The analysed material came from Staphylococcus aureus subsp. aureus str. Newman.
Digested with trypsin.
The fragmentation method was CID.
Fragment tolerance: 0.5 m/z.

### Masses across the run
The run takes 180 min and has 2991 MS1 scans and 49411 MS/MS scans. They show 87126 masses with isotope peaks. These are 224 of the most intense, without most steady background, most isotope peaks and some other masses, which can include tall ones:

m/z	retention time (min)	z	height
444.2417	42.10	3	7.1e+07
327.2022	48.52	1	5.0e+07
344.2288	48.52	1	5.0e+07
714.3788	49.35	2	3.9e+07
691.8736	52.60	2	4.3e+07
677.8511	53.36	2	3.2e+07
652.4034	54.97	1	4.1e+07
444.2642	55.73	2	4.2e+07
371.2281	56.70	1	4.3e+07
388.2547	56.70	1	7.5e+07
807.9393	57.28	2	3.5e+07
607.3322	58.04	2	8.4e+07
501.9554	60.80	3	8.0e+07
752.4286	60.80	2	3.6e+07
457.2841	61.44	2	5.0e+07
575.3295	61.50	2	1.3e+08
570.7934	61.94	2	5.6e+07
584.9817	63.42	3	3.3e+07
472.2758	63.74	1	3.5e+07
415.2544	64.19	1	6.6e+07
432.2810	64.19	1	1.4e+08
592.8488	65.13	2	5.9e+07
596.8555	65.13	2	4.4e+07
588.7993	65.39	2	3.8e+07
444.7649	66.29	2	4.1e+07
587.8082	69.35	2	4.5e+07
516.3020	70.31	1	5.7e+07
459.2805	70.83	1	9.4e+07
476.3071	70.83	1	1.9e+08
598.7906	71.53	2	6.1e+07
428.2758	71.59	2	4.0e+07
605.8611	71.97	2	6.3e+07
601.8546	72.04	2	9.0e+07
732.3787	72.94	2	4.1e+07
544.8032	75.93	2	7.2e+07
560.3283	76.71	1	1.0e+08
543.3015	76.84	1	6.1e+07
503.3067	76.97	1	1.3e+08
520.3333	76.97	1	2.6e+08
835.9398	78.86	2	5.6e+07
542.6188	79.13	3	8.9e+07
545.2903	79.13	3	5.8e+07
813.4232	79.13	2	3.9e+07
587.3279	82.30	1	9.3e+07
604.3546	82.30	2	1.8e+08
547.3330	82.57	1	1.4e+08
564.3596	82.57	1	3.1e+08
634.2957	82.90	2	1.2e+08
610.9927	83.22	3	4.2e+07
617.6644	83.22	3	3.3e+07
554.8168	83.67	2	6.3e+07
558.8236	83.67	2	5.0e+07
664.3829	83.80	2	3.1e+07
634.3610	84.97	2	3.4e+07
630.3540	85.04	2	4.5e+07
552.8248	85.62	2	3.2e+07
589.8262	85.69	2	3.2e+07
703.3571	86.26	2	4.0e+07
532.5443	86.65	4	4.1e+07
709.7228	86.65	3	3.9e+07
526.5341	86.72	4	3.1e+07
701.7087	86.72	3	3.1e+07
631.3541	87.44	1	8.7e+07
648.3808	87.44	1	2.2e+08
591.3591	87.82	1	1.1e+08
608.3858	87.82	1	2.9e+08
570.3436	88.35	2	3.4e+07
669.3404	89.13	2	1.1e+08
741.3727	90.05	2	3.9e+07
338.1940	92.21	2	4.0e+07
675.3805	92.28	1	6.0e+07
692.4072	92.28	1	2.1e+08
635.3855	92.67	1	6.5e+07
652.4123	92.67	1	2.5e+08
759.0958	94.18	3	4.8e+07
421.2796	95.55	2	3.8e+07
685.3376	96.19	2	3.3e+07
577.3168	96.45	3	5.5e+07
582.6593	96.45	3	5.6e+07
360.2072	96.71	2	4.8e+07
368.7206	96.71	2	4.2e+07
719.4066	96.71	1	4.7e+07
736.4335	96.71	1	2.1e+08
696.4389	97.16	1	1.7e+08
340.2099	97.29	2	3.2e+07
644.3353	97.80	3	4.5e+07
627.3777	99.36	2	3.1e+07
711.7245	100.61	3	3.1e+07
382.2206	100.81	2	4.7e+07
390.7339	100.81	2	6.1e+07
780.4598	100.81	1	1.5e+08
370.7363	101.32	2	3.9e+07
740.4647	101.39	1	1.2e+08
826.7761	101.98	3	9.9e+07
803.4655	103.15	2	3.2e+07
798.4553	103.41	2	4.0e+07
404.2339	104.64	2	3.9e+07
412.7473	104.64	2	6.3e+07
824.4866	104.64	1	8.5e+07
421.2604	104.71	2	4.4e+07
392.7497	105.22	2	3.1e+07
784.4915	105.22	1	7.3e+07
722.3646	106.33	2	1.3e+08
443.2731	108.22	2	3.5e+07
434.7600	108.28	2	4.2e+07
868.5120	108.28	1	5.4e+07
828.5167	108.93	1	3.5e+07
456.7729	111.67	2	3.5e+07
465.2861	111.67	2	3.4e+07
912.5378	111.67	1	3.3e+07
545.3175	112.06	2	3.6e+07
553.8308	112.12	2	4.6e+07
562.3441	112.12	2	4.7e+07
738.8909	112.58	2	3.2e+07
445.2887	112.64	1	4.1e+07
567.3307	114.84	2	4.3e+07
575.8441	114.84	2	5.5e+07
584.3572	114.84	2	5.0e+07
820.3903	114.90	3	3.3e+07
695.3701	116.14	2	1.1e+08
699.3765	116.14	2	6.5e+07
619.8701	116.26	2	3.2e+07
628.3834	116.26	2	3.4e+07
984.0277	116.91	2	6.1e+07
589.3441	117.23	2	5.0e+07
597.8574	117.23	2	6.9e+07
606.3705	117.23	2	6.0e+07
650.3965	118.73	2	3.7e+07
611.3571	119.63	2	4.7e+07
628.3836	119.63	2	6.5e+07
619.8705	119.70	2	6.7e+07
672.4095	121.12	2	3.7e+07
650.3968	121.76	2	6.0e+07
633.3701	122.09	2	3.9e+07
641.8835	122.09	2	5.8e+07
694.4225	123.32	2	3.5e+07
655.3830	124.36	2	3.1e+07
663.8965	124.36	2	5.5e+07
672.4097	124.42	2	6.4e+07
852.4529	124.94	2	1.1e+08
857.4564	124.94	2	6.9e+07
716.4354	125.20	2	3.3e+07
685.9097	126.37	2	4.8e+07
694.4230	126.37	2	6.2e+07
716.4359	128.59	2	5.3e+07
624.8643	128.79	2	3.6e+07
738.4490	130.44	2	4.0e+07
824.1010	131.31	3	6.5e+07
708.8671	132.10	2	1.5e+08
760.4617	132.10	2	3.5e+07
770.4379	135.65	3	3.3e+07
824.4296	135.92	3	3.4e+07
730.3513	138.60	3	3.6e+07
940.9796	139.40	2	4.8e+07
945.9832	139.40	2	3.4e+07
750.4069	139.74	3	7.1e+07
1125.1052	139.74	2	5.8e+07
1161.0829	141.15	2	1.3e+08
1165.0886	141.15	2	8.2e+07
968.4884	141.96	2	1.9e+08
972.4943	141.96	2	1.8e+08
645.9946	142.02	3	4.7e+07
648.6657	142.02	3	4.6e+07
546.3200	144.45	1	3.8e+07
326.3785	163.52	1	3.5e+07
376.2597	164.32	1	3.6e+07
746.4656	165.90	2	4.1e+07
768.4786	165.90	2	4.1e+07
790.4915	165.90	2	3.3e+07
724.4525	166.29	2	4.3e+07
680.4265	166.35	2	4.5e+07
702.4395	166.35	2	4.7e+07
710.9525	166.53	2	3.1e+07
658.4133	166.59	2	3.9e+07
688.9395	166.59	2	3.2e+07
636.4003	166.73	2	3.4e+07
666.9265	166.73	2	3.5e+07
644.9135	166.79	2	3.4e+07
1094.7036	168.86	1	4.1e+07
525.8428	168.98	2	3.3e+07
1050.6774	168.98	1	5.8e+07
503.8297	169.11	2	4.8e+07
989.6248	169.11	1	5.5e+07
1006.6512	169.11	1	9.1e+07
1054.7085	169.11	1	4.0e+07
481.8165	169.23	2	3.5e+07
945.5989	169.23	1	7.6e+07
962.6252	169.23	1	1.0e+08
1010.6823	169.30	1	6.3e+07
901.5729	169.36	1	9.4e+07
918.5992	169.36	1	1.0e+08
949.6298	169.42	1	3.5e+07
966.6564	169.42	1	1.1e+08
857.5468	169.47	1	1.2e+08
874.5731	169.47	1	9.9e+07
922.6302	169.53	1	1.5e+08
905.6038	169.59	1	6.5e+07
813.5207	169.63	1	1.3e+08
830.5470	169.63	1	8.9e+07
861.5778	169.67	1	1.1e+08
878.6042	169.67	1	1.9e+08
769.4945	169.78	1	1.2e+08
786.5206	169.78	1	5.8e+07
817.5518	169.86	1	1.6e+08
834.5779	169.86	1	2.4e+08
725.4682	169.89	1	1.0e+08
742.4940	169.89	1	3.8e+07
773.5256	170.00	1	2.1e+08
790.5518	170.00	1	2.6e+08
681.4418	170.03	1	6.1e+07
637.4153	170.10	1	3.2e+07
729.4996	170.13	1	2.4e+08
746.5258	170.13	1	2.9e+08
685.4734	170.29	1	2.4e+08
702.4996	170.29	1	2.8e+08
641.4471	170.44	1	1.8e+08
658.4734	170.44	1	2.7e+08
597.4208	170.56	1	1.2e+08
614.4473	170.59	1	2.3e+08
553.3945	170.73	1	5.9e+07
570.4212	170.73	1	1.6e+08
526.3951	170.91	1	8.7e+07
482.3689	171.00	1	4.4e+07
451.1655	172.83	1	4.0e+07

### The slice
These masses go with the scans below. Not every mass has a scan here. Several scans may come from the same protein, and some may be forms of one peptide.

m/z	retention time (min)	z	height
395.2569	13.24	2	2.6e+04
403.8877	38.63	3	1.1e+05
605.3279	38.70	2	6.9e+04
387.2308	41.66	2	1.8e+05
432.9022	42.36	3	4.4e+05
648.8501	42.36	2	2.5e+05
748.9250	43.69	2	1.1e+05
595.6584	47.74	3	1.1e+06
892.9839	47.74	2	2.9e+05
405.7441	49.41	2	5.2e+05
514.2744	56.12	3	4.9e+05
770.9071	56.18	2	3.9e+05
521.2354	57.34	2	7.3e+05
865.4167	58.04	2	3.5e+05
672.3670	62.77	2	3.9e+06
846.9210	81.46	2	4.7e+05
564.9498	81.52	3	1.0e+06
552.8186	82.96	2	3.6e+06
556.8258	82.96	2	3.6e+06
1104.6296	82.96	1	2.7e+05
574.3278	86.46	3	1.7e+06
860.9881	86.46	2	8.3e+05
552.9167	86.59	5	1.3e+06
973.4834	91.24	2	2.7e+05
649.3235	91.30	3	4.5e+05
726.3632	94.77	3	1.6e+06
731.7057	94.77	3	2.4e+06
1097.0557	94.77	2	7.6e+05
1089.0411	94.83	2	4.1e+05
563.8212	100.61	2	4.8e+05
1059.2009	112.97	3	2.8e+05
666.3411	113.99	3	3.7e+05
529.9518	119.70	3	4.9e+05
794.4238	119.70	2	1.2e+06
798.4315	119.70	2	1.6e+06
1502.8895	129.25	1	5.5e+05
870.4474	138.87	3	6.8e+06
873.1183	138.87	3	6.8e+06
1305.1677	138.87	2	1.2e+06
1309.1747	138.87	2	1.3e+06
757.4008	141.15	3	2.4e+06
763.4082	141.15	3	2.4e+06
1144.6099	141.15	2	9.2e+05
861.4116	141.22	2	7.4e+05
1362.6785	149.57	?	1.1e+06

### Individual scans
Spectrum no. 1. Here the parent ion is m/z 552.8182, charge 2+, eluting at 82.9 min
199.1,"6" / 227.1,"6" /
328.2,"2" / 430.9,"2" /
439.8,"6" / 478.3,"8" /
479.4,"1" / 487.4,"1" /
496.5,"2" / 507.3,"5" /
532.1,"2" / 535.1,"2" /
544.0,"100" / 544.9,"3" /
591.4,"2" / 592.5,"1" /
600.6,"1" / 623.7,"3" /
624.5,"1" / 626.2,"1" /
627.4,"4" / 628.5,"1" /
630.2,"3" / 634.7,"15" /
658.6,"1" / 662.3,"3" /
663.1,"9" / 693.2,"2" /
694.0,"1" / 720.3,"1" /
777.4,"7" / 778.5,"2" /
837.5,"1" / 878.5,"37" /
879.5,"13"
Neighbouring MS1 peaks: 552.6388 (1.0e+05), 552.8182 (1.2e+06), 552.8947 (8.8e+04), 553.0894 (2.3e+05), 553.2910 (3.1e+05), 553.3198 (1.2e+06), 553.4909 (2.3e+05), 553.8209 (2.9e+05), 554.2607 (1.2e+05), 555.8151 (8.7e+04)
What each peak is:
ion	m/z
p-H2O²⁺	544.0
y8	878.5
y8 M+1	879.5
y4	478.3
y7	777.4
b2	227.1
y8²⁺	439.8
a2	199.1
b6	627.4
y5	591.4
y7 M+1	778.5
b3	328.2
y4 M+1	479.4
b6 M+1	628.5
y5 M+1	592.5
Peptide: ILTGEIPSFK
Chance of being right: 0.99
Other possibilities: none in contention
From: Hit-family protein involved in cell-cycle regulation (NWMN_1729, A0A0H3K8Y9)

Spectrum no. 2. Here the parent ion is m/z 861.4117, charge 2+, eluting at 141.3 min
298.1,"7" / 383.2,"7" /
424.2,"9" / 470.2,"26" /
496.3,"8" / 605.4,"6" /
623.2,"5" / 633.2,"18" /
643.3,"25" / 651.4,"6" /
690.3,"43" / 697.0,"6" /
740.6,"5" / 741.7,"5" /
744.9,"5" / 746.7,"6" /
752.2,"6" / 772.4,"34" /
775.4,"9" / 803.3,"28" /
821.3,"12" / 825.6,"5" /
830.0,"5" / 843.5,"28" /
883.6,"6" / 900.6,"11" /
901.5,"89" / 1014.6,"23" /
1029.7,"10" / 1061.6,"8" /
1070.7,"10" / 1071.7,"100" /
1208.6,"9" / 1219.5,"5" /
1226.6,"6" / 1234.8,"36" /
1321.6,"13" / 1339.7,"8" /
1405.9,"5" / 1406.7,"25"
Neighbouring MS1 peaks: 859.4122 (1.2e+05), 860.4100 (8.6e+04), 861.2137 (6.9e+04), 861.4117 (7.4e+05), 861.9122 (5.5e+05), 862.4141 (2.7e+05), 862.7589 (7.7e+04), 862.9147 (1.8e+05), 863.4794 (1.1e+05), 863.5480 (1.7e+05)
What each peak is:
ion	m/z
y9	1071.7
y7	901.5
b6-H2O	690.3
y10	1234.8
y6	772.4
b7-H2O	803.3
b4-H2O	470.2
y5	643.3
y12	1406.7
y8	1014.6
b5-H2O	633.2
b11-H2O	1321.6
b7	821.3
b10-H2O	1208.6
y4	496.3
b11	1339.7
b9-H2O	1061.6
y3	383.2
b2-H2O	298.1
y7-H2O	883.6
b5	651.4
b10	1226.6
a5	623.2
Peptide: EWGDYGIEEFLEVK(+8)
Chance of being right: 0.99
Other possibilities: none in contention
From: Putative aldehyde dehydrogenase (SAV2122, Q99SD6)

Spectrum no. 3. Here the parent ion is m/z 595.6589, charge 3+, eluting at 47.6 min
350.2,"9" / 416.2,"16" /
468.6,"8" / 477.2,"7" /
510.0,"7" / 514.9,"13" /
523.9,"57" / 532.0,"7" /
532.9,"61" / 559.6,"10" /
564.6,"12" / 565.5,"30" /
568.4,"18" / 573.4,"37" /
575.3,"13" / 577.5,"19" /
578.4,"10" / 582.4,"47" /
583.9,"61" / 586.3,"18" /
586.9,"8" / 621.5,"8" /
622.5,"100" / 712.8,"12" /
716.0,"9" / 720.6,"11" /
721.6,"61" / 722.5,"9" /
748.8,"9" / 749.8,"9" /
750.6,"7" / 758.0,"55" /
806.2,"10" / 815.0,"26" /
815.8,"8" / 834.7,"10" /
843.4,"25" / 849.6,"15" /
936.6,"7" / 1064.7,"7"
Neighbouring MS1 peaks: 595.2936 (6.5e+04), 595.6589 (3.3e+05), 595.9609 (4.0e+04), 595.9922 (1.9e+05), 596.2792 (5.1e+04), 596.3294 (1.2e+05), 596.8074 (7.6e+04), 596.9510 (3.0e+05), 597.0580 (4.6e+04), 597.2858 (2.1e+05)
What each peak is:
ion	m/z
y6	622.5
y7	721.6
b10²⁺	532.9
b10-H2O²⁺	523.9
y14²⁺	758.0
b11²⁺	582.4
b11-H2O²⁺	573.4
y5	565.5
y15²⁺	815.0
y16²⁺	843.4
y8	849.6
y16-H2O²⁺	834.7
y15-H2O²⁺	806.2
y7 M+1	722.5
b14²⁺	716.0
b4-H2O	350.2
y4	468.6
b9	936.6
b10	1064.7
Peptide: VGNPR(+10)EDGTQVGPIISK(+8)
Chance of being right: 0.99
Other possibilities: none in contention
From: Putative aldehyde dehydrogenase (SAV2122, Q99SD6)

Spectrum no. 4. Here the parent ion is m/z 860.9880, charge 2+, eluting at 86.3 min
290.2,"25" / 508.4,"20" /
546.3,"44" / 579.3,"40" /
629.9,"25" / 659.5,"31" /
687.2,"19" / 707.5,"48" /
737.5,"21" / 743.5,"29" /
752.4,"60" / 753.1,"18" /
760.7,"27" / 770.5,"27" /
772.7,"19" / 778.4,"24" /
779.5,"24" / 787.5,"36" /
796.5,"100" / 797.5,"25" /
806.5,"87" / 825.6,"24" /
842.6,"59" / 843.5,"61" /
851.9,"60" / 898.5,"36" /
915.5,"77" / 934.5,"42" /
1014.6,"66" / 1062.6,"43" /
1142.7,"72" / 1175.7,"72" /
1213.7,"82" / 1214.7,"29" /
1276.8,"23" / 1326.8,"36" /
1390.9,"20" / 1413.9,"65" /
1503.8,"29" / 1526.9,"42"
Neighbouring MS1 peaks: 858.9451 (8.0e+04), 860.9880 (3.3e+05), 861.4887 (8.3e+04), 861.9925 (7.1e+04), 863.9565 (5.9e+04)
What each peak is:
ion	m/z
b8	806.5
y11	1213.7
y8	915.5
y10	1142.7
b11	1175.7
y9	1014.6
y13	1413.9
b14²⁺	752.4
p-H2O²⁺	851.9
b7	707.5
y5	546.3
b10	1062.6
b9	934.5
y14	1526.9
b6	579.3
y12	1326.8
y7	787.5
y6	659.5
b14-H2O²⁺	743.5
b14	1503.8
y11 M+1	1214.7
y7-NH3	770.5
b3-H2O	290.2
b12-H2O²⁺	629.9
a8	778.4
b12	1276.8
b5	508.4
b13	1390.9
Peptide: HGLSLAQVQQITNLAK
Chance of being right: 0.99
Other possibilities: none in contention
From: Haloacid dehalogenase-like hydrolase (NWMN_2054, A0A0H3K9Q4)

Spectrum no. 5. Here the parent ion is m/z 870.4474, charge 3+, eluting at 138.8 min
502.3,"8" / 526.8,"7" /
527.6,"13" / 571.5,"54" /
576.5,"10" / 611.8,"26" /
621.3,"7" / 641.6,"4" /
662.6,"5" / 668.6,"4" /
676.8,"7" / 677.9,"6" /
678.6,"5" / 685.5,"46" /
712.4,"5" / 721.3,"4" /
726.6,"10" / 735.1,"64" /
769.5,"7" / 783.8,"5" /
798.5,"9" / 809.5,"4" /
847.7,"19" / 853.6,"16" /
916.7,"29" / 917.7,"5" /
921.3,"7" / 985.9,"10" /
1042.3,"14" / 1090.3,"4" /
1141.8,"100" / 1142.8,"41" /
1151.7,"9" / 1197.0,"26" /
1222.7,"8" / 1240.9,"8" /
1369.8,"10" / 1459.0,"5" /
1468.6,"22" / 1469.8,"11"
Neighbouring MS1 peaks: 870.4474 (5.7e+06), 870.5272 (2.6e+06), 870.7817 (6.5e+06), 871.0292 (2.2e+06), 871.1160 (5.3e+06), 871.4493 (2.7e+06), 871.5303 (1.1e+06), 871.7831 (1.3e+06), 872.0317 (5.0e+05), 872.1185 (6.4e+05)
What each peak is:
ion	m/z
y11	1141.8
b13²⁺	735.1
y11²⁺	571.5
b12²⁺	685.5
y11 M+1	1142.8
y8	916.7
b22²⁺	1197.0
b16²⁺	847.7
b19²⁺	1042.3
y5	527.6
b12	1369.8
b10²⁺	576.5
b18²⁺	985.9
b10	1151.7
y12	1240.9
b11	1222.7
y12²⁺	621.3
b17²⁺	921.3
b9²⁺	526.8
y14	1459.0
y8 M+1	917.7
b14²⁺	783.8
y14-H2O²⁺	721.3
Peptide: HDVNEDNIDVAFVPGAFEIPLVAK
Chance of being right: 0.99
Other possibilities: none in contention
From: 6,7-dimethyl-8-ribityllumazine synthase (ribH, A6QHU9)

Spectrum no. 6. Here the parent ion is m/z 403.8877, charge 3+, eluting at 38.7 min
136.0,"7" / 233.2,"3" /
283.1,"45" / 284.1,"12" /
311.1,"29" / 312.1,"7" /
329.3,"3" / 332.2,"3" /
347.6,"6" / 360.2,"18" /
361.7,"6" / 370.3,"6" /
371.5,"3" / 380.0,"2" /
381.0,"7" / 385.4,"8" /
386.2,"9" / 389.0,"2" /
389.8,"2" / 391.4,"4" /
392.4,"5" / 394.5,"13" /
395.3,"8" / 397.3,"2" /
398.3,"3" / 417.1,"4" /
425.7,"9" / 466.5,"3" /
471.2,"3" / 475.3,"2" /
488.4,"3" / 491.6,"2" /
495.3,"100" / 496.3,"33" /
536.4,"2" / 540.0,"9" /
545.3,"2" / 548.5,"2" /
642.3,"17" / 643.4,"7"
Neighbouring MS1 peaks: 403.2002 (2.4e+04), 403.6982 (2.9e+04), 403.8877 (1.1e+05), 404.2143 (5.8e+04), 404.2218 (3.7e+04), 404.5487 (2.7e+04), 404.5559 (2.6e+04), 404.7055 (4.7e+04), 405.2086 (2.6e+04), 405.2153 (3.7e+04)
What each peak is:
ion	m/z
b4	495.3
b4 M+1	496.3
y3	360.2
b7²⁺	425.7
a3	370.3
y4	488.4
a2	233.2
y8²⁺	475.3
Peptide: FLHPNLQGQR
Chance of being right: 0.99
Other possibilities: none in contention
From: Staphopain A (sspP, P65825)

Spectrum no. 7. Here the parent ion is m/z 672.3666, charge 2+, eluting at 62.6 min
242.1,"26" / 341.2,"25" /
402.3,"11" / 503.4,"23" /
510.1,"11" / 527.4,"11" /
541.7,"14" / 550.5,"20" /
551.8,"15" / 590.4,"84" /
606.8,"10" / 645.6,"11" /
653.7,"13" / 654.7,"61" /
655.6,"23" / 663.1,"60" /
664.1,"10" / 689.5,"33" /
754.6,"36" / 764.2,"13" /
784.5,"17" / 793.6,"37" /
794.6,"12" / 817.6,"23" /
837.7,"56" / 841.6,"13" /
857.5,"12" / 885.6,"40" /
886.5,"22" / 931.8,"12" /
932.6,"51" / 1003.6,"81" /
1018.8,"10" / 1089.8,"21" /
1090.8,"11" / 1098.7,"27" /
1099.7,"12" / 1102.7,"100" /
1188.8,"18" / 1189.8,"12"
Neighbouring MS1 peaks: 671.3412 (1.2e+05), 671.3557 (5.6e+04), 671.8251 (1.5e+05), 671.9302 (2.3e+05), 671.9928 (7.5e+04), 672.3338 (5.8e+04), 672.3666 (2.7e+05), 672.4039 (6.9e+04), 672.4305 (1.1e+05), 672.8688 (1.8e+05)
What each peak is:
ion	m/z
y10	1102.7
y5	590.4
y9	1003.6
p-H2O²⁺	663.1
y8	932.6
b7	754.6
y6	689.5
b2	242.1
b3	341.2
y4	503.4
y7	817.6
b8	841.6
b5	527.4
y3	402.3
Peptide: LQVADQVSTLNR
Chance of being right: 0.99
Other possibilities: none in contention
From: Acetolactate synthase 1 regulatory subunit (ilvH, A0A0D1HLF8)

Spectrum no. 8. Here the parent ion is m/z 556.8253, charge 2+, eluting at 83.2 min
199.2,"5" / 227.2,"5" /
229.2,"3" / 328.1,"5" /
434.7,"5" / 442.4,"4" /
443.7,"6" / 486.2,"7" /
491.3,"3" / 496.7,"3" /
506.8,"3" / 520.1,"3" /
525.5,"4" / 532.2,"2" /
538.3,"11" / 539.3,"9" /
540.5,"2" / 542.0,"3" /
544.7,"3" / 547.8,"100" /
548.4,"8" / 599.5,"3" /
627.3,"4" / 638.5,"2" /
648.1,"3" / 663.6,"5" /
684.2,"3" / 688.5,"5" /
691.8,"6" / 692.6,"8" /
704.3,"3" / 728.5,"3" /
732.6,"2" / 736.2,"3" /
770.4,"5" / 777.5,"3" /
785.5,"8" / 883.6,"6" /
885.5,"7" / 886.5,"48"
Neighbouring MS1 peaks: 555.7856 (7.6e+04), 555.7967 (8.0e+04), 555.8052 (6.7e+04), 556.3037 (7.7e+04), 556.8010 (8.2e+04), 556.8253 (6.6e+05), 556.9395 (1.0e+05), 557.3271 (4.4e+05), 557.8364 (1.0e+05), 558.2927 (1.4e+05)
Compared with scan 1, the neutral mass is about 8.01 Da heavier. The peaks in common include scan 1's b2 and b6. Shifted by that mass: scan 1's y4 to 486.2, y7 to 785.5, y8 to 886.5.
What each peak is:
ion	m/z
p-H2O²⁺	547.8
y8	886.5
y7	785.5
y4	486.2
b2	227.2
a2	199.2
b6	627.3
y6	728.5
Peptide: ILTGEIPSFK(+8)
Chance of being right: 0.99
Other possibilities: none in contention
From: Hit-family protein involved in cell-cycle regulation (NWMN_1729, A0A0H3K8Y9)

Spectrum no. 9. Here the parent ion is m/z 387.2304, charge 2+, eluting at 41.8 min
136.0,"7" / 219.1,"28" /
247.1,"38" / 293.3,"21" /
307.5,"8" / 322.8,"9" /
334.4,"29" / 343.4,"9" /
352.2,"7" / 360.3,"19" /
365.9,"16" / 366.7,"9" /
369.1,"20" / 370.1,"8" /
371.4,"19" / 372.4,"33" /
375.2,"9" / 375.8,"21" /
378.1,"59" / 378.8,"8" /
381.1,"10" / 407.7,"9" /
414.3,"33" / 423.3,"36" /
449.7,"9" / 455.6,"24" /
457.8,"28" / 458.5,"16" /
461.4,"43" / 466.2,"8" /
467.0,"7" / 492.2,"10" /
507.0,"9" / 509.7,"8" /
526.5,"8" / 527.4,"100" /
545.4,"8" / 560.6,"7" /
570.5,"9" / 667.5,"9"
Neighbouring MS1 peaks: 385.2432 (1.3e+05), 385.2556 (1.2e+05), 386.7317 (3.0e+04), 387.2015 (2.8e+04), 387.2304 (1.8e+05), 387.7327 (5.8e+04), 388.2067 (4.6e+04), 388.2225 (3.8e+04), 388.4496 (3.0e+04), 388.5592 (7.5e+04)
What each peak is:
ion	m/z
y5	527.4
p-H2O²⁺	378.1
b2	247.1
y4	414.3
a2	219.1
b3	360.3
y3	343.4
Peptide: VFLATGR(+10)
Chance of being right: 0.90
Other possibilities: none in contention
From: Haloacid dehalogenase-like hydrolase (NWMN_2054, A0A0H3K9Q4)

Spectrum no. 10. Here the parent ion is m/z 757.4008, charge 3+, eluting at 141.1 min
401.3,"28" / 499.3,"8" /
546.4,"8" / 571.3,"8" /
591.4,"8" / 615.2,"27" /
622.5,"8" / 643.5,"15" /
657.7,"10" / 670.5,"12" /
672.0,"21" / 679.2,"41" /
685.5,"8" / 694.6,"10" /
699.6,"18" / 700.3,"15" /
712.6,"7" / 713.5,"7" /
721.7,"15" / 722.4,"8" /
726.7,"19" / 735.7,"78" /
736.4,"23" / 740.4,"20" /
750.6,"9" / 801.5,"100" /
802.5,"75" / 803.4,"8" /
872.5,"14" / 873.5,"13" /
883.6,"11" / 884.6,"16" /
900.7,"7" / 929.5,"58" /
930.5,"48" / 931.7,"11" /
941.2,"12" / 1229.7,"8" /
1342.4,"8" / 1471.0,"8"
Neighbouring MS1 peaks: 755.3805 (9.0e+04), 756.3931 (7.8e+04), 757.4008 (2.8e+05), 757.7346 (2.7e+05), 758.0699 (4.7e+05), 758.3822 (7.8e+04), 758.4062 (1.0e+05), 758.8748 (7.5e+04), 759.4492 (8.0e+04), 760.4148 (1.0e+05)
What each peak is:
ion	m/z
y7	801.5
b14²⁺	735.7
y9	929.5
y7²⁺	401.3
b11²⁺	615.2
b13²⁺	700.3
y8	872.5
b8	883.6
y13²⁺	694.6
y13-H2O²⁺	685.5
y5	591.4
b5	571.3
Peptide: KDDIVQAITDELGAPLSLSER
Chance of being right: 0.99
Other possibilities: none in contention
From: Putative aldehyde dehydrogenase (SAV2122, Q99SD6)

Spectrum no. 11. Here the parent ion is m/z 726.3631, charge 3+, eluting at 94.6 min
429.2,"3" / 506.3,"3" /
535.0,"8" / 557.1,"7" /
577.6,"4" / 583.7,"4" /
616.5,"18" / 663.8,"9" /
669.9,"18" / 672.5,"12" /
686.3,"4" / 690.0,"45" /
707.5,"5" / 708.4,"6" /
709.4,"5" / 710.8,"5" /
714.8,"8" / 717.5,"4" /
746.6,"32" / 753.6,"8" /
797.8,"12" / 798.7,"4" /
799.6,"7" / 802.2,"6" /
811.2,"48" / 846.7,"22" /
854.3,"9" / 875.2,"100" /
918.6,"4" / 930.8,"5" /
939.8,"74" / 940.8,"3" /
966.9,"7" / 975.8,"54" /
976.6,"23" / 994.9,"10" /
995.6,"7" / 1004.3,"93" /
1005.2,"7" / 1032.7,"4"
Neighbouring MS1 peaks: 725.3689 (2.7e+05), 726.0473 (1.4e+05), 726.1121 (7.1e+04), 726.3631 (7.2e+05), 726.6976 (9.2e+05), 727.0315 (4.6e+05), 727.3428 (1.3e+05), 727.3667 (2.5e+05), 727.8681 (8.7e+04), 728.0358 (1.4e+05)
What each peak is:
ion	m/z
y17²⁺	875.2
y19²⁺	1004.3
y18²⁺	939.8
y15²⁺	811.2
y13²⁺	690.0
y14²⁺	746.6
y16²⁺	846.7
y12²⁺	616.5
y19³⁺	669.9
y6	672.5
b15²⁺	753.6
y11²⁺	535.0
b8	799.6
b7	686.3
y10²⁺	506.3
Peptide: GIEEGAELFYGGPGKPEGLEK
Chance of being right: 0.99
Other possibilities: none in contention
From: Putative aldehyde dehydrogenase (SAV2122, Q99SD6)

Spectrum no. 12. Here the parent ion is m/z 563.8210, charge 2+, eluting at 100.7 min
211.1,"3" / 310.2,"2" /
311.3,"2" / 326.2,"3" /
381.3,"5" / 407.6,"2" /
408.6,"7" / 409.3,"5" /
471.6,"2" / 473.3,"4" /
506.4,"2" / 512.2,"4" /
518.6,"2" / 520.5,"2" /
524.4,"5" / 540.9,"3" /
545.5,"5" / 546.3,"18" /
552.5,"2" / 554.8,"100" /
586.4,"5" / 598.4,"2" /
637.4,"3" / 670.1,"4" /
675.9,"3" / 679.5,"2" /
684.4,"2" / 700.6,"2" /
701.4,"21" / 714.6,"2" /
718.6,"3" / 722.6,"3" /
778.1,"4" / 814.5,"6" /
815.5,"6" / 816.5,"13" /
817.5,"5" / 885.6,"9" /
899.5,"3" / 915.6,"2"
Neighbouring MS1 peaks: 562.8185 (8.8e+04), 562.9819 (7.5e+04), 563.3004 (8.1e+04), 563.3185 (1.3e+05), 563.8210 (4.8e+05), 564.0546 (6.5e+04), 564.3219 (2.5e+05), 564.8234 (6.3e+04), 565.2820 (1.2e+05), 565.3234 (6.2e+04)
What each peak is:
ion	m/z
p-H2O²⁺	554.8
y6	701.4
y8	885.6
y7	814.5
y5	586.4
b4-NH3	409.3
b5-NH3	524.4
y4	473.3
b6-NH3	637.4
y3	326.2
y6-NH3	684.4
Peptide: QLAIDLFGNK(+8)
Chance of being right: 0.99
Other possibilities: none in contention
From: ATP-dependent Clp protease ATP-binding subunit ClpL (clpL, Q99R88)

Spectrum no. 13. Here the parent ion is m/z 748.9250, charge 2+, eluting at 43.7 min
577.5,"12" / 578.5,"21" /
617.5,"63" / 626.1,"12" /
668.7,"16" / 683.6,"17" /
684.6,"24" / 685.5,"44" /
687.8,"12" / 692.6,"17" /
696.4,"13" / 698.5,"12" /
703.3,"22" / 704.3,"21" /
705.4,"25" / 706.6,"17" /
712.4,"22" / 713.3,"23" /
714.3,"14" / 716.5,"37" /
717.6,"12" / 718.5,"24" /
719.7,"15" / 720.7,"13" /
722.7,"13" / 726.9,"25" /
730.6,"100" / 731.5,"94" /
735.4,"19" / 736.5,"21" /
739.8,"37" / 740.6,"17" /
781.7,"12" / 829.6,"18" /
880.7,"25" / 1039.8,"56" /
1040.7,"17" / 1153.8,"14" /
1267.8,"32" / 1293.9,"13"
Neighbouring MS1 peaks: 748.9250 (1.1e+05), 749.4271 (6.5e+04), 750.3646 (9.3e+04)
What each peak is:
ion	m/z
y7	617.5
y11	1039.8
y8	716.5
p-H2O²⁺	739.8
y13	1267.8
b8	880.7
y9	829.6
y11 M+1	1040.7
y12	1153.8
b13	1293.9
y8-H2O or y14²⁺	698.5
y8 M+1	717.6
b7	781.7
y12²⁺	577.5
Peptide: TKNNPILVGEAGVGK
Chance of being right: 0.99
Other possibilities: none in contention
From: ATP-dependent Clp protease ATP-binding subunit ClpL (clpL, Q99R88)

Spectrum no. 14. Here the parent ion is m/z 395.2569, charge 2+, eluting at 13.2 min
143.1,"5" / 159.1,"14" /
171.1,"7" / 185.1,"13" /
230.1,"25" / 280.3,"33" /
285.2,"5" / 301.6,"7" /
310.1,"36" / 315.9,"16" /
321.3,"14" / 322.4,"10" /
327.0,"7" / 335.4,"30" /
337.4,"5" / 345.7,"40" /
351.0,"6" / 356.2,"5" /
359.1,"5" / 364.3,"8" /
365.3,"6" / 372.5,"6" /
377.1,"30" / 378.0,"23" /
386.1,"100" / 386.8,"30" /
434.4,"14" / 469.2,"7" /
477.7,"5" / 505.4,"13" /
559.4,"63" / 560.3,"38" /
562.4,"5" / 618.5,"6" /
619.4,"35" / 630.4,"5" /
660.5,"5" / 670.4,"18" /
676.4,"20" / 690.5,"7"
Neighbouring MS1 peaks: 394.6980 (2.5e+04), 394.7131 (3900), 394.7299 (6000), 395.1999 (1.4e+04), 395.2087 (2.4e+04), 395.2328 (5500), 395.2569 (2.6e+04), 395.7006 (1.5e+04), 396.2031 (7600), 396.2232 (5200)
What each peak is:
ion	m/z
p-H2O²⁺	386.1
y6²⁺	345.7
y5²⁺	310.1
y5	619.4
y3	434.4
y2	321.3
y1	185.1
y4	505.4
y6	690.5
b2	171.1
b4	356.2
b3	285.2
a2	143.1
Peptide: VANAIK(+8)R(+10)
Chance of being right: 0.99
Other possibilities: none in contention
From: Hit-family protein involved in cell-cycle regulation (NWMN_1729, A0A0H3K8Y9)

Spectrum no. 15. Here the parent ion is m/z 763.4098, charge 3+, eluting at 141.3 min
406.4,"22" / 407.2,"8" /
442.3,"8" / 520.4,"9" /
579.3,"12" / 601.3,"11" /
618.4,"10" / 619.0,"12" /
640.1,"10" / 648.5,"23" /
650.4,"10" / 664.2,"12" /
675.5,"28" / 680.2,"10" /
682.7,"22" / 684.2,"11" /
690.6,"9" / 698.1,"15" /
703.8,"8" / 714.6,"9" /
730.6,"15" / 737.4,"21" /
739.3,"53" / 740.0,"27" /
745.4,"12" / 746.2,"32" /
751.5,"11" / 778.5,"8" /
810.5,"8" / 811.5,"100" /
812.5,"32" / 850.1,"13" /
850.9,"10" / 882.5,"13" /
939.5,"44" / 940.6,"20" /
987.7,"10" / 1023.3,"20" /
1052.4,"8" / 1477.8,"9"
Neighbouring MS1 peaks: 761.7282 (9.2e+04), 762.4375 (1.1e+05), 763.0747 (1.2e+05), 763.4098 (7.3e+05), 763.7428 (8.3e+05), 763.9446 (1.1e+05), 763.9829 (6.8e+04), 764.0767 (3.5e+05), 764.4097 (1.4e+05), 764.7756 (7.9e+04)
What each peak is:
ion	m/z
y7	811.5
b14²⁺	739.3
y9	939.5
y7 M+1	812.5
b12²⁺	675.5
y7²⁺	406.4
y9 M+1	940.6
b14-H2O²⁺	730.6
y8	882.5
b5	579.3
b11²⁺	619.0
y5	601.3
y6	714.6
b14	1477.8
y13-H2O²⁺	690.6
b13²⁺	703.8
b7	778.5
Peptide: K(+8)DDIVQAITDELGAPLSLSER(+10)
Chance of being right: 0.99
Other possibilities: none in contention
From: Putative aldehyde dehydrogenase (SAV2122, Q99SD6)

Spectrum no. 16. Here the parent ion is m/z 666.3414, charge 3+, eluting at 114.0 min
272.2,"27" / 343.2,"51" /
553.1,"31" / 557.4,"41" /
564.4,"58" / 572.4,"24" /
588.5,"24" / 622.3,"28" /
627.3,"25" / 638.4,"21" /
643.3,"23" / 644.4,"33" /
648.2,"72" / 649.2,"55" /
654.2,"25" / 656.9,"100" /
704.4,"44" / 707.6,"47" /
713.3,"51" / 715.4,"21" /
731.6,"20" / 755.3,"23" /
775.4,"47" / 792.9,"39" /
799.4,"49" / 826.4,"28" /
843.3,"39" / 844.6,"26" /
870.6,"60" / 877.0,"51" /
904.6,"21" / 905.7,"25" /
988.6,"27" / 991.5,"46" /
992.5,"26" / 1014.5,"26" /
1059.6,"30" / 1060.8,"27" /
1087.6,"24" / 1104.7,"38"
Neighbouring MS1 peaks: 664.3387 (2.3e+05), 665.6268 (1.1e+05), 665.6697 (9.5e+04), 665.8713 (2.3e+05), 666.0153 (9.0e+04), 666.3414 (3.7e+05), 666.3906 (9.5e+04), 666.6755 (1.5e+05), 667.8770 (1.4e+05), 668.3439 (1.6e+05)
What each peak is:
ion	m/z
b12²⁺	656.9
y8	870.6
b10²⁺	564.4
y6²⁺	343.2
y16²⁺	877.0
b13²⁺	713.3
y7	799.4
b13-H2O²⁺	704.4
b7	843.3
b7-NH3	826.4
b9	1014.5
y5	572.4
b6	715.4
Peptide: MIVEEIQGNIANLSNSEK(+8)
Chance of being right: 0.90
Other possibilities: none in contention
From: Urease accessory protein UreE (ureE, A6QJD1)

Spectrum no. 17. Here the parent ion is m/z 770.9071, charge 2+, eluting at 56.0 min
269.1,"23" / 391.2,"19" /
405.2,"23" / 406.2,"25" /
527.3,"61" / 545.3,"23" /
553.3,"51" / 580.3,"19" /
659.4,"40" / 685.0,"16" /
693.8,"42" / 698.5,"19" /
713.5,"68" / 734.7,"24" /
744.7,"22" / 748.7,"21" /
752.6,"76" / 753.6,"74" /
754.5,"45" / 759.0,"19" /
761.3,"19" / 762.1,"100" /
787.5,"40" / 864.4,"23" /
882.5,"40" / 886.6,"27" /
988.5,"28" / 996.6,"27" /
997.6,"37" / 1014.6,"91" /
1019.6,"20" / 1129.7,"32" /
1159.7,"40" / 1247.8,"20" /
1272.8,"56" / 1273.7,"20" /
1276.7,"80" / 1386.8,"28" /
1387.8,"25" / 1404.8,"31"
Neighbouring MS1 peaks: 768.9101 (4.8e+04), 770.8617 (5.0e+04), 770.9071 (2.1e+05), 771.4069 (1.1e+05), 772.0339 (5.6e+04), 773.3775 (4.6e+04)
What each peak is:
ion	m/z
p-H2O²⁺	762.1
y8	1014.6
y10	1276.7
b4	527.3
b10	1272.8
b9	1159.7
b7	882.5
y5	659.4
y6	787.5
y8-NH3	997.6
y9	1129.7
y11	1404.8
b11	1386.8
y7	886.6
b8	996.6
y2	269.1
b7-H2O	864.4
y4	545.3
b10 M+1	1273.7
b9²⁺	580.3
b11-H2O²⁺	685.0
Peptide: K(+8)QFDQVQNYINK(+8)
Chance of being right: 0.99
Other possibilities: none in contention
From: Putative aldehyde dehydrogenase (SAV2122, Q99SD6)

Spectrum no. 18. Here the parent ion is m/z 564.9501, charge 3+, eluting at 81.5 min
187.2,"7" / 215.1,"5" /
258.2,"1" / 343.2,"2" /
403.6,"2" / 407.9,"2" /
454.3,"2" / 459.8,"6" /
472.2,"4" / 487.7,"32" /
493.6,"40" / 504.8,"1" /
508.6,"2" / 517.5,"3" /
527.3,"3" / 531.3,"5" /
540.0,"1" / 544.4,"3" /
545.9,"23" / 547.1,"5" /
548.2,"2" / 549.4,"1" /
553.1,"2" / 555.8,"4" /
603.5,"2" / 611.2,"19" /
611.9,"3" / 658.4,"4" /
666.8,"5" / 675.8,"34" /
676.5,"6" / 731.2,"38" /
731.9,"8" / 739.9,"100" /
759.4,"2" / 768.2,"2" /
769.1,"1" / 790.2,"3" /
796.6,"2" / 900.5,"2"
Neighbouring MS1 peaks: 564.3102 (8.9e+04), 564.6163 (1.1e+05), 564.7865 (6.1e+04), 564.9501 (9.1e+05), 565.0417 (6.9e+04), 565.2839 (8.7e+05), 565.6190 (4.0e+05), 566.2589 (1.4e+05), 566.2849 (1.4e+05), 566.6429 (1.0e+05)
What each peak is:
ion	m/z
y13²⁺	739.9
y13³⁺	493.6
y12²⁺	675.8
y10²⁺	545.9
y11²⁺	611.2
a2	187.2
y8²⁺	459.8
y12-H2O²⁺	666.8
b2	215.1
b4	472.2
y9²⁺	517.5
b5	603.5
Peptide: TLQEMGDIAHQLGNR(+10)
Chance of being right: 0.99
Other possibilities: none in contention
From: Urease accessory protein UreE (ureE, A6QJD1)

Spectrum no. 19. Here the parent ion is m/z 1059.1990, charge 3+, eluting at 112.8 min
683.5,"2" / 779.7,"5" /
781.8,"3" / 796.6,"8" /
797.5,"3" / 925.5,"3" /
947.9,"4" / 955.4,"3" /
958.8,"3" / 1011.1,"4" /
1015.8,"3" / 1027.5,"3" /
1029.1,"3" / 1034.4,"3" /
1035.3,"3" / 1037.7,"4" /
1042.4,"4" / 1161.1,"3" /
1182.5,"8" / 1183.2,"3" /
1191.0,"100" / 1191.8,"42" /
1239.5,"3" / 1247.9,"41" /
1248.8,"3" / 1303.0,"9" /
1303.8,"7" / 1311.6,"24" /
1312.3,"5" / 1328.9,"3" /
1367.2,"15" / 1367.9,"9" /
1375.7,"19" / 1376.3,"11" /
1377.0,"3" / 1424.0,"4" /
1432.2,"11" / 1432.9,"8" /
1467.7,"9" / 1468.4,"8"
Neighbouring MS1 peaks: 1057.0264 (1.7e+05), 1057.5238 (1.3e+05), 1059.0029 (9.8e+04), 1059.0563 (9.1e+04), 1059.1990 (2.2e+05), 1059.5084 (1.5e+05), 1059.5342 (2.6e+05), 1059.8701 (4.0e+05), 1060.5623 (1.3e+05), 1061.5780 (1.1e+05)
What each peak is:
ion	m/z
y22²⁺	1191.0
y24²⁺	1311.6
y26²⁺	1432.2
y27²⁺	1467.7
b6	683.5
Peptide: NQALQQLPNFQTALNAANNEANK(+8)FGSNNK(+8)
Chance of being right: 0.80
Other possibilities: none in contention
From: Uncharacterized protein (NWMN_2270, A0A0H3KA57), if the peptide is right

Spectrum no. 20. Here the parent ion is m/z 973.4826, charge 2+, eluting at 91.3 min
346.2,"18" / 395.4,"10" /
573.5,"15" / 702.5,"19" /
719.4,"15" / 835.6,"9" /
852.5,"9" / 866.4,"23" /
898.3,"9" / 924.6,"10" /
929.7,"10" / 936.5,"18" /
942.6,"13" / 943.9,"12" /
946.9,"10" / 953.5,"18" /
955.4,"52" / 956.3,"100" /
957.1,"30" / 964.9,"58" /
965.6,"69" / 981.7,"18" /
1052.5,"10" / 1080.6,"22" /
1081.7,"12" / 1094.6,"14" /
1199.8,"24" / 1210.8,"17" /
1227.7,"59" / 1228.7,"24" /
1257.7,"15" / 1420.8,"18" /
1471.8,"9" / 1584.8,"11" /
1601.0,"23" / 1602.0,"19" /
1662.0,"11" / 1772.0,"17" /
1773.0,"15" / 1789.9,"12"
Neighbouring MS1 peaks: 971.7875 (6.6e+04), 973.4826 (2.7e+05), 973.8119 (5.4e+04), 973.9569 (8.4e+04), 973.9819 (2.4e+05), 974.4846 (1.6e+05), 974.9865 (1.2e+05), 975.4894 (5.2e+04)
What each peak is:
ion	m/z
y8	965.6
b9	1227.7
p-H2O²⁺	964.9
b9 M+1	1228.7
b12	1601.0
y7	866.4
b8	1080.6
b12 M+1	1602.0
y11	1420.8
y3	346.2
b7	981.7
b9-NH3	1210.8
b14	1772.0
y10	1257.7
y6	719.4
b14 M+1	1773.0
y9	1094.6
y14	1789.9
b8 M+1	1081.7
y13	1662.0
b3-H2O	395.4
b11	1471.8
b6	852.5
Peptide: RQQIYYEVFPFEGNR
Chance of being right: 0.99
Other possibilities: none in contention
From: Haloacid dehalogenase-like hydrolase (NWMN_2054, A0A0H3K9Q4)

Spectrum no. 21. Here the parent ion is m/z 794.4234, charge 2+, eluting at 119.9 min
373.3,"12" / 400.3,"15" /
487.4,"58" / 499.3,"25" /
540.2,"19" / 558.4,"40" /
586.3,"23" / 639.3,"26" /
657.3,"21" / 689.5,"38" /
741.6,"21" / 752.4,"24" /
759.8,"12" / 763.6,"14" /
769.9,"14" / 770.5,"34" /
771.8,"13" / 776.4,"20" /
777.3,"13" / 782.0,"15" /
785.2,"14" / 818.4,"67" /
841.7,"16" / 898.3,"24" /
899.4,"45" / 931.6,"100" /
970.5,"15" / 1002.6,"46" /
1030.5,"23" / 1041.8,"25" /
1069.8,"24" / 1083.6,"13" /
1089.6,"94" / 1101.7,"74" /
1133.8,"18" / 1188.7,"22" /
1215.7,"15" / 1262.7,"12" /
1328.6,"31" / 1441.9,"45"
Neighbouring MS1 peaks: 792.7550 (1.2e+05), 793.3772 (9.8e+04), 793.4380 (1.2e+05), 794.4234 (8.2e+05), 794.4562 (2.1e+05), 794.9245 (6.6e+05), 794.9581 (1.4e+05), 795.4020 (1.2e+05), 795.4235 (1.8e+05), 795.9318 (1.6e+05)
What each peak is:
ion	m/z
y8	931.6
y10	1089.6
b12	1101.7
y7	818.4
y4	487.4
y9	1002.6
b10	899.4
b15	1441.9
y5	558.4
y6	689.5
b9	770.5
b14	1328.6
b8-H2O	639.3
b6	499.3
b9-H2O	752.4
b7	586.3
b11	1030.5
y11	1188.7
b5	400.3
b13	1215.7
b12-H2O	1083.6
y3	373.3
Peptide: GAEAAVSAIEMANLLK
Chance of being right: 0.99
Other possibilities: none in contention
From: 6,7-dimethyl-8-ribityllumazine synthase (ribH, A6QHU9)

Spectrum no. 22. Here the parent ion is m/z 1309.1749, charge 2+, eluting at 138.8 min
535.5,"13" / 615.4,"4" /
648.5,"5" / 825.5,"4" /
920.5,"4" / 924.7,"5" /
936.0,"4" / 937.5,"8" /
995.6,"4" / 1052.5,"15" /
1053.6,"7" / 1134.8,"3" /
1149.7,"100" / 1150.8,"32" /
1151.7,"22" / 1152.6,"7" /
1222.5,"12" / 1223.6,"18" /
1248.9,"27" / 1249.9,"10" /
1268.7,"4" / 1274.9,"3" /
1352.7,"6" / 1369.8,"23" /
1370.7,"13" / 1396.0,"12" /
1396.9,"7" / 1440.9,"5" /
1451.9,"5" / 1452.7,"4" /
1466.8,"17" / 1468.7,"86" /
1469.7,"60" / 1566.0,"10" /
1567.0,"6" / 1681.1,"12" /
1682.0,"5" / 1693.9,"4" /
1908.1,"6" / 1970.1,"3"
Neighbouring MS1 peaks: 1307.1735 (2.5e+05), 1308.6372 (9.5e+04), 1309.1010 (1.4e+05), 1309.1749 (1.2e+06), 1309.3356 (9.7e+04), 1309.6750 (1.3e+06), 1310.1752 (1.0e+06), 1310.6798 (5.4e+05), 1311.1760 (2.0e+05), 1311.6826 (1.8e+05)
Compared with scan 5, the neutral mass is about 8.01 Da heavier. Recurring here: that scan's b11 and b12. Shifted by that mass: scan 5's y5 to 535.5, y8 to 924.7, y11 to 1149.7, y12 to 1248.9, y14 to 1466.8.
What each peak is:
ion	m/z
y11	1149.7
b13	1468.7
b13 M+1	1469.7
y11 M+1	1150.8
y12	1248.9
b12	1369.8
y14	1466.8
b9	1052.5
b12 M+1	1370.7
y5	535.5
y13	1396.0
b11	1222.5
y16	1681.1
y12 M+1	1249.9
y15 or b14	1566.0
b8	937.5
y13 M+1	1396.9
b9 M+1	1053.6
b12-NH3	1352.7
y18	1908.1
b13-NH3	1451.9
y16 M+1	1682.0
y6	648.5
y8	924.7
y9	995.6
b13-NH3 M+1	1452.7
b16	1693.9
b8-NH3	920.5
b18	1970.1
Peptide: HDVNEDNIDVAFVPGAFEIPLVAK(+8)
Chance of being right: 0.99
Other possibilities: none in contention
From: 6,7-dimethyl-8-ribityllumazine synthase (ribH, A6QHU9)

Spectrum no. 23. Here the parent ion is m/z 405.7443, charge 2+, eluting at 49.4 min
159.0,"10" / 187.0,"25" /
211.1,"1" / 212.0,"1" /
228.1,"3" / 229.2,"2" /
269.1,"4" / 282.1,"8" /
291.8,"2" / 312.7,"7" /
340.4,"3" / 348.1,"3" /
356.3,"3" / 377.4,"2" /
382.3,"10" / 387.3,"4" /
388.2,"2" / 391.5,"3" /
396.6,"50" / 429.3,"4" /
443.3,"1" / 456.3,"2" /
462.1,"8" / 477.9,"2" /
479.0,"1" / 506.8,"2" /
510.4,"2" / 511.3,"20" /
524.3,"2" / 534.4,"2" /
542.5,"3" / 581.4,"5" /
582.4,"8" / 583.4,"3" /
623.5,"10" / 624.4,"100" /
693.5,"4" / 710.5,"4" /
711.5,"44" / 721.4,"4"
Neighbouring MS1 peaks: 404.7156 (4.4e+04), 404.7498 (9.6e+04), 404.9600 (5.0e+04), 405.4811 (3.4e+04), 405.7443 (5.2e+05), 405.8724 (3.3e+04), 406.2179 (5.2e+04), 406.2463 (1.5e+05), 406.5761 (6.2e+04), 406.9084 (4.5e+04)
What each peak is:
ion	m/z
y6	624.4
p-H2O²⁺	396.6
y7	711.5
b2	187.0
y5	511.3
a2	159.0
y4	382.3
b3-H2O	282.1
y6²⁺	312.7
b6-H2O	581.4
y3	269.1
b4	429.3
y7-H2O	693.5
y7²⁺	356.3
Peptide: VSLELGGK(+8)
Chance of being right: 0.99
Other possibilities: none in contention
From: Putative aldehyde dehydrogenase (SAV2122, Q99SD6)

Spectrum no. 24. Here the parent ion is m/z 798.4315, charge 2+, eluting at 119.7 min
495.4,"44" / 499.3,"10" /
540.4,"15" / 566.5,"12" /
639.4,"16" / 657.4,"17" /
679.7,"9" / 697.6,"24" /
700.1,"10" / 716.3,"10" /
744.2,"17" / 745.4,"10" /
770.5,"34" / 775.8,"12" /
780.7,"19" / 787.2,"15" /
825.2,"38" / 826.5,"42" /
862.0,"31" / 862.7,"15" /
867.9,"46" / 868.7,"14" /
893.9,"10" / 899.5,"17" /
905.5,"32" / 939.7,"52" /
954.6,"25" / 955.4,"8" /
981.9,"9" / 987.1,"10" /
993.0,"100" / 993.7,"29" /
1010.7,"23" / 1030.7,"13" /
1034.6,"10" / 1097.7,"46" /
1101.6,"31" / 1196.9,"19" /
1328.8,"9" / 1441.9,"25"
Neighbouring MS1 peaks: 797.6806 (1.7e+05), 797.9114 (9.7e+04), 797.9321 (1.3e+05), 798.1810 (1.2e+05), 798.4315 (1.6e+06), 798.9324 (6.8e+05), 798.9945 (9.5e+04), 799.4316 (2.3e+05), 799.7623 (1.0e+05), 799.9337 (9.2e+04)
Relative to scan 21, the neutral mass is about 8.02 Da heavier. The peaks in common include scan 21's b6, b9, b10, b11, b12, b14 and b15. Moved by the same mass: that scan's y4 to 495.4, y5 to 566.5, y6 to 697.6, y7 to 826.5, y8 to 939.7.
What each peak is:
ion	m/z
y8	939.7
y10	1097.7
y4	495.4
y7	826.5
b9	770.5
b12	1101.6
y9-NH3	993.7
b15	1441.9
y6	697.6
y9	1010.7
y11	1196.9
b8	657.4
b10	899.5
b8-H2O	639.4
b11	1030.7
y5	566.5
b6	499.3
b14	1328.8
Peptide: GAEAAVSAIEMANLLK(+8)
Chance of being right: 0.99
Other possibilities: none in contention
From: 6,7-dimethyl-8-ribityllumazine synthase (ribH, A6QHU9)

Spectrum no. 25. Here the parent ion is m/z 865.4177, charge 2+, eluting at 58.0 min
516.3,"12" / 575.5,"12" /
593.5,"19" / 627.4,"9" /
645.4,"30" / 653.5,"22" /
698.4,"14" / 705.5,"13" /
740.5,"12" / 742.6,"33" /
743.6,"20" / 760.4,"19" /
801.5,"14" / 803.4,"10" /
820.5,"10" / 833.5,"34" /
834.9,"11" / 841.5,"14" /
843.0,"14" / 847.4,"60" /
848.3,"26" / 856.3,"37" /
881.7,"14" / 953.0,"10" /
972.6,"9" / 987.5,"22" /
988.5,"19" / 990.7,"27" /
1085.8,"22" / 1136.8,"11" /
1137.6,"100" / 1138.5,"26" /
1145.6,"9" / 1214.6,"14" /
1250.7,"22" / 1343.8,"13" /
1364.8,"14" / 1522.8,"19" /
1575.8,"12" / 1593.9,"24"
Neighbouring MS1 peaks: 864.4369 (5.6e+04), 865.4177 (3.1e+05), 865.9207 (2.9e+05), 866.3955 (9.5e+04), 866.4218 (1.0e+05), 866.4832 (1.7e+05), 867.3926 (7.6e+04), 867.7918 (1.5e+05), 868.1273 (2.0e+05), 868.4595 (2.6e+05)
What each peak is:
ion	m/z
y9	1137.6
p-H2O²⁺	856.3
y5	645.4
y8	990.7
y9 M+1	1138.5
y14	1593.9
y10	1250.7
b10	1085.8
b6	593.5
y6	760.4
y13	1522.8
b11	1214.6
y11	1364.8
b12	1343.8
b7	740.5
b14	1575.8
y4	516.3
b6-H2O	575.5
y5-H2O	627.4
Peptide: K(+8)ASANIFETDEETMK(+8)
Chance of being right: 0.99
Other possibilities: none in contention
From: Hit-family protein involved in cell-cycle regulation (NWMN_1729, A0A0H3K8Y9)

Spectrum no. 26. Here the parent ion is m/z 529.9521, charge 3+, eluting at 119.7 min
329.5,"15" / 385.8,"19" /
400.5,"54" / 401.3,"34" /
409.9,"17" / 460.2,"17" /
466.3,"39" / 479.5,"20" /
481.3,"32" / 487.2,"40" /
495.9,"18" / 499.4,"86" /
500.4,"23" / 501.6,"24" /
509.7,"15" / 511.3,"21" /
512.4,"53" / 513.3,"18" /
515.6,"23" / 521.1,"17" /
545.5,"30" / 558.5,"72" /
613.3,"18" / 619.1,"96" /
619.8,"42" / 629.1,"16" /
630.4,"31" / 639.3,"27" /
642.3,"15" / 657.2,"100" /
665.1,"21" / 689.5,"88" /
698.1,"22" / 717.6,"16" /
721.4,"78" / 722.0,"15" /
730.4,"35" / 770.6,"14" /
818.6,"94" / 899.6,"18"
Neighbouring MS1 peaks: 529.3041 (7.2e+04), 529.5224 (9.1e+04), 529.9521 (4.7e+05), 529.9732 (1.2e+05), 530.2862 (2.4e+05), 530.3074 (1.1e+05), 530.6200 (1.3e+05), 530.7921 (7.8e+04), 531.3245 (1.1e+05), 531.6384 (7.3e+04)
Same neutral mass as scan 21, at another charge and at about the same time. Recurring here: that scan's b6, b9, b10, y5, y6 and y7.
What each peak is:
ion	m/z
y7	818.6
y6	689.5
b6	499.4
b15²⁺	721.4
y5	558.5
y8²⁺	466.3
y14²⁺	730.4
y12²⁺	630.4
y10²⁺	545.5
b6 M+1	500.4
b14²⁺	665.1
b9²⁺	385.8
b10	899.6
y7²⁺	409.9
b8²⁺	329.5
b9	770.6
Peptide: GAEAAVSAIEMANLLK
Chance of being right: 0.99
Other possibilities: none in contention
From: 6,7-dimethyl-8-ribityllumazine synthase (ribH, A6QHU9)

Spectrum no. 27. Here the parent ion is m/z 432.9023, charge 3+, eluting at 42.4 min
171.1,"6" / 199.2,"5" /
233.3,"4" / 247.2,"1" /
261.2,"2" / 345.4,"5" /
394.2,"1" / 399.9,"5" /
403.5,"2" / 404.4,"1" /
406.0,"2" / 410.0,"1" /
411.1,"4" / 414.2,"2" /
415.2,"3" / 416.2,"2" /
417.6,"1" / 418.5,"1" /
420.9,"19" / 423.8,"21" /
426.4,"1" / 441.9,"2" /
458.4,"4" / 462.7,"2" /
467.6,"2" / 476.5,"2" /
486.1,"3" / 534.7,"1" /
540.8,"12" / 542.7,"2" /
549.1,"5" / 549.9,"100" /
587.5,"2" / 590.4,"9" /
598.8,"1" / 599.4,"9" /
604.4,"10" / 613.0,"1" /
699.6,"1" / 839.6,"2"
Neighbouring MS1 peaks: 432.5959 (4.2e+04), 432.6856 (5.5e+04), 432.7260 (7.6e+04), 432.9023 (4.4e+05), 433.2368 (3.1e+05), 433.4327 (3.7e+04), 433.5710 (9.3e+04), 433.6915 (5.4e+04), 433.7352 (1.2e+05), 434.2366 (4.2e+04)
What each peak is:
ion	m/z
y10²⁺	549.9
y10-H2O²⁺	540.8
y11²⁺	599.4
y11-H2O²⁺	590.4
a2	171.1
b2	199.2
y3	345.4
y4	458.4
b4	415.2
y8²⁺	441.9
Peptide: VVTDHGTEIGIR
Chance of being right: 0.99
Other possibilities: none in contention
From: Urease accessory protein UreE (ureE, A6QJD1)

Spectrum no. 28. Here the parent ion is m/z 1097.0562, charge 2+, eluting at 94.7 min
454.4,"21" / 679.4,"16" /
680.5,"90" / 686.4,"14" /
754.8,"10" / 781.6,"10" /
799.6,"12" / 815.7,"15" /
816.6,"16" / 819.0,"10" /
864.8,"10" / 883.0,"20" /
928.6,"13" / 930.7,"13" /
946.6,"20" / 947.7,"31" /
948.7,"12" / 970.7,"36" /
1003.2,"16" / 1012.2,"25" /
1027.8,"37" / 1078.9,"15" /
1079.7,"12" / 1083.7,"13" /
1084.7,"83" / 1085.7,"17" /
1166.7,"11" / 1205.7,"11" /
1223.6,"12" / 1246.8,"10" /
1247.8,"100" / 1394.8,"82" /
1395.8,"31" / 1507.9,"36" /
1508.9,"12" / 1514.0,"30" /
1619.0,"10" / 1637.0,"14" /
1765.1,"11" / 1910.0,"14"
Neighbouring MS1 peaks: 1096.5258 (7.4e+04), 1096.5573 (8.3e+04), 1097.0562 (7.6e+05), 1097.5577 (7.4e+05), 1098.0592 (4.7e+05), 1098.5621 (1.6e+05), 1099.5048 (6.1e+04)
Against scan 11, this peptide measures about 16.03 Da heavier. Shared peaks include that scan's b7. Shifted by that mass, divided by the ion's charge: that scan's y14²⁺ to 754.8, y15²⁺ to 819.0, y17²⁺ to 883.0, y18²⁺ to 947.7, y19²⁺ to 1012.2.
What each peak is:
ion	m/z
y12	1247.8
y6	680.5
y11	1084.7
y13	1394.8
y10	1027.8
y9	970.7
y14	1507.9
y13 M+1	1395.8
y18²⁺	947.7
b15	1514.0
y19²⁺	1012.2
y4	454.4
b9	946.6
y17²⁺	883.0
y11 M+1	1085.7
y7	816.6
y19-H2O²⁺	1003.2
b19	1910.0
b7	686.4
y15	1637.0
b9-H2O	928.6
b12	1223.6
y14 M+1	1508.9
y7-NH3 or b8	799.6
y17	1765.1
b11	1166.7
b12-H2O	1205.7
b8-H2O	781.6
y15²⁺	819.0
y14²⁺	754.8
y15-H2O	1619.0
Peptide: GIEEGAELFYGGPGK(+8)PEGLEK(+8)
Chance of being right: 0.99
Other possibilities: none in contention
From: Putative aldehyde dehydrogenase (SAV2122, Q99SD6)

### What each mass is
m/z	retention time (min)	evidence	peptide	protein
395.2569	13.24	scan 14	VANAIK(+8)R(+10)	Hit-family protein involved in cell-cycle regulation (A0A0H3K8Y9)
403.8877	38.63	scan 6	FLHPNLQGQR	sspP
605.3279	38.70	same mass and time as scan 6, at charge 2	FLHPNLQGQR	sspP
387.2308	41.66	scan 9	VFLATGR(+10)	Haloacid dehalogenase-like hydrolase (A0A0H3K9Q4)
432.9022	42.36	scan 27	VVTDHGTEIGIR	ureE
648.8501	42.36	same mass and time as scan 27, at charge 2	VVTDHGTEIGIR	ureE
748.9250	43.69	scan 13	TKNNPILVGEAGVGK	clpL
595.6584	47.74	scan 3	VGNPR(+10)EDGTQVGPIISK(+8)	SAV2122
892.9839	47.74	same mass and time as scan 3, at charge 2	VGNPR(+10)EDGTQVGPIISK(+8)	SAV2122
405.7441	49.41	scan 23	VSLELGGK(+8)	SAV2122
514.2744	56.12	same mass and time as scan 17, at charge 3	K(+8)QFDQVQNYINK(+8)	SAV2122
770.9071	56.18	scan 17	K(+8)QFDQVQNYINK(+8)	SAV2122
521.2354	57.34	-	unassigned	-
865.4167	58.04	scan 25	K(+8)ASANIFETDEETMK(+8)	Hit-family protein involved in cell-cycle regulation (A0A0H3K8Y9)
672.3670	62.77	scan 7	LQVADQVSTLNR	ilvH
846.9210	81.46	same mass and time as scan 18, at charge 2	TLQEMGDIAHQLGNR(+10)	ureE
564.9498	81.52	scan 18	TLQEMGDIAHQLGNR(+10)	ureE
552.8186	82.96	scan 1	ILTGEIPSFK	Hit-family protein involved in cell-cycle regulation (A0A0H3K8Y9)
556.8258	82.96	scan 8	ILTGEIPSFK(+8)	Hit-family protein involved in cell-cycle regulation (A0A0H3K8Y9)
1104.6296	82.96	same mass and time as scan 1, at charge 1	ILTGEIPSFK	Hit-family protein involved in cell-cycle regulation (A0A0H3K8Y9)
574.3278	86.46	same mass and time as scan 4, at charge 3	HGLSLAQVQQITNLAK	Haloacid dehalogenase-like hydrolase (A0A0H3K9Q4)
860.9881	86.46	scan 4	HGLSLAQVQQITNLAK	Haloacid dehalogenase-like hydrolase (A0A0H3K9Q4)
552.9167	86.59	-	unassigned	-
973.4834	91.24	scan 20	RQQIYYEVFPFEGNR	Haloacid dehalogenase-like hydrolase (A0A0H3K9Q4)
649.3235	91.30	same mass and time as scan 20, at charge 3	RQQIYYEVFPFEGNR	Haloacid dehalogenase-like hydrolase (A0A0H3K9Q4)
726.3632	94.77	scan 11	GIEEGAELFYGGPGKPEGLEK	SAV2122
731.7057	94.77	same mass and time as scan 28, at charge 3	GIEEGAELFYGGPGK(+8)PEGLEK(+8)	SAV2122
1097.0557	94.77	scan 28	GIEEGAELFYGGPGK(+8)PEGLEK(+8)	SAV2122
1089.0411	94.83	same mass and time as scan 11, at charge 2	GIEEGAELFYGGPGKPEGLEK	SAV2122
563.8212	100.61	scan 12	QLAIDLFGNK(+8)	clpL
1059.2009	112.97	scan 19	NQALQQLPNFQTALNAANNEANK(+8)FGSNNK(+8) (uncertain)	Uncharacterized protein (A0A0H3KA57), if the peptide is right
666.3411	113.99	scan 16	MIVEEIQGNIANLSNSEK(+8)	ureE
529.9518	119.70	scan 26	GAEAAVSAIEMANLLK	ribH
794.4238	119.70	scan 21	GAEAAVSAIEMANLLK	ribH
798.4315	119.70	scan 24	GAEAAVSAIEMANLLK(+8)	ribH
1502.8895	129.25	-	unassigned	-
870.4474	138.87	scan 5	HDVNEDNIDVAFVPGAFEIPLVAK	ribH
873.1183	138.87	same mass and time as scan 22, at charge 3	HDVNEDNIDVAFVPGAFEIPLVAK(+8)	ribH
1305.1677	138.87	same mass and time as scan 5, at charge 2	HDVNEDNIDVAFVPGAFEIPLVAK	ribH
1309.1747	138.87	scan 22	HDVNEDNIDVAFVPGAFEIPLVAK(+8)	ribH
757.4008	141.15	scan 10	KDDIVQAITDELGAPLSLSER	SAV2122
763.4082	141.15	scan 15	K(+8)DDIVQAITDELGAPLSLSER(+10)	SAV2122
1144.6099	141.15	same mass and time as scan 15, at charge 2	K(+8)DDIVQAITDELGAPLSLSER(+10)	SAV2122
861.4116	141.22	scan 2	EWGDYGIEEFLEVK(+8)	SAV2122
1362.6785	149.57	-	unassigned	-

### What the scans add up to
- Scans 1, 8, 14 and 25: 3 peptides of Hit-family protein involved in cell-cycle regulation (NWMN_1729, A0A0H3K8Y9). These scans cover residues 9-18, 45-59 and 68-74 of its 140 residues.
- Scans 2, 3, 10, 11, 15, 17, 23 and 28: 6 peptides of Putative aldehyde dehydrogenase (SAV2122, Q99SD6). These scans cover residues 81-101, 242-249, 308-357 and 455-468 of its 475 residues.
- Scans 4, 9 and 20: 3 peptides of Haloacid dehalogenase-like hydrolase (NWMN_2054, A0A0H3K9Q4). These scans cover residues 40-46 and 82-112 of its 285 residues.
- Scans 5, 21, 22, 24 and 26: 2 peptides of 6,7-dimethyl-8-ribityllumazine synthase (ribH, A6QHU9). These scans cover residues 40-63 and 135-150 of its 154 residues.
- Scans 12 and 13: 2 peptides of ATP-dependent Clp protease ATP-binding subunit ClpL (clpL, Q99R88). These scans cover residues 118-132 and 469-478 of its 701 residues.
- Scans 16, 18 and 27: 3 peptides of Urease accessory protein UreE (ureE, A6QJD1). These scans cover residues 1-18, 39-50 and 87-101 of its 150 residues.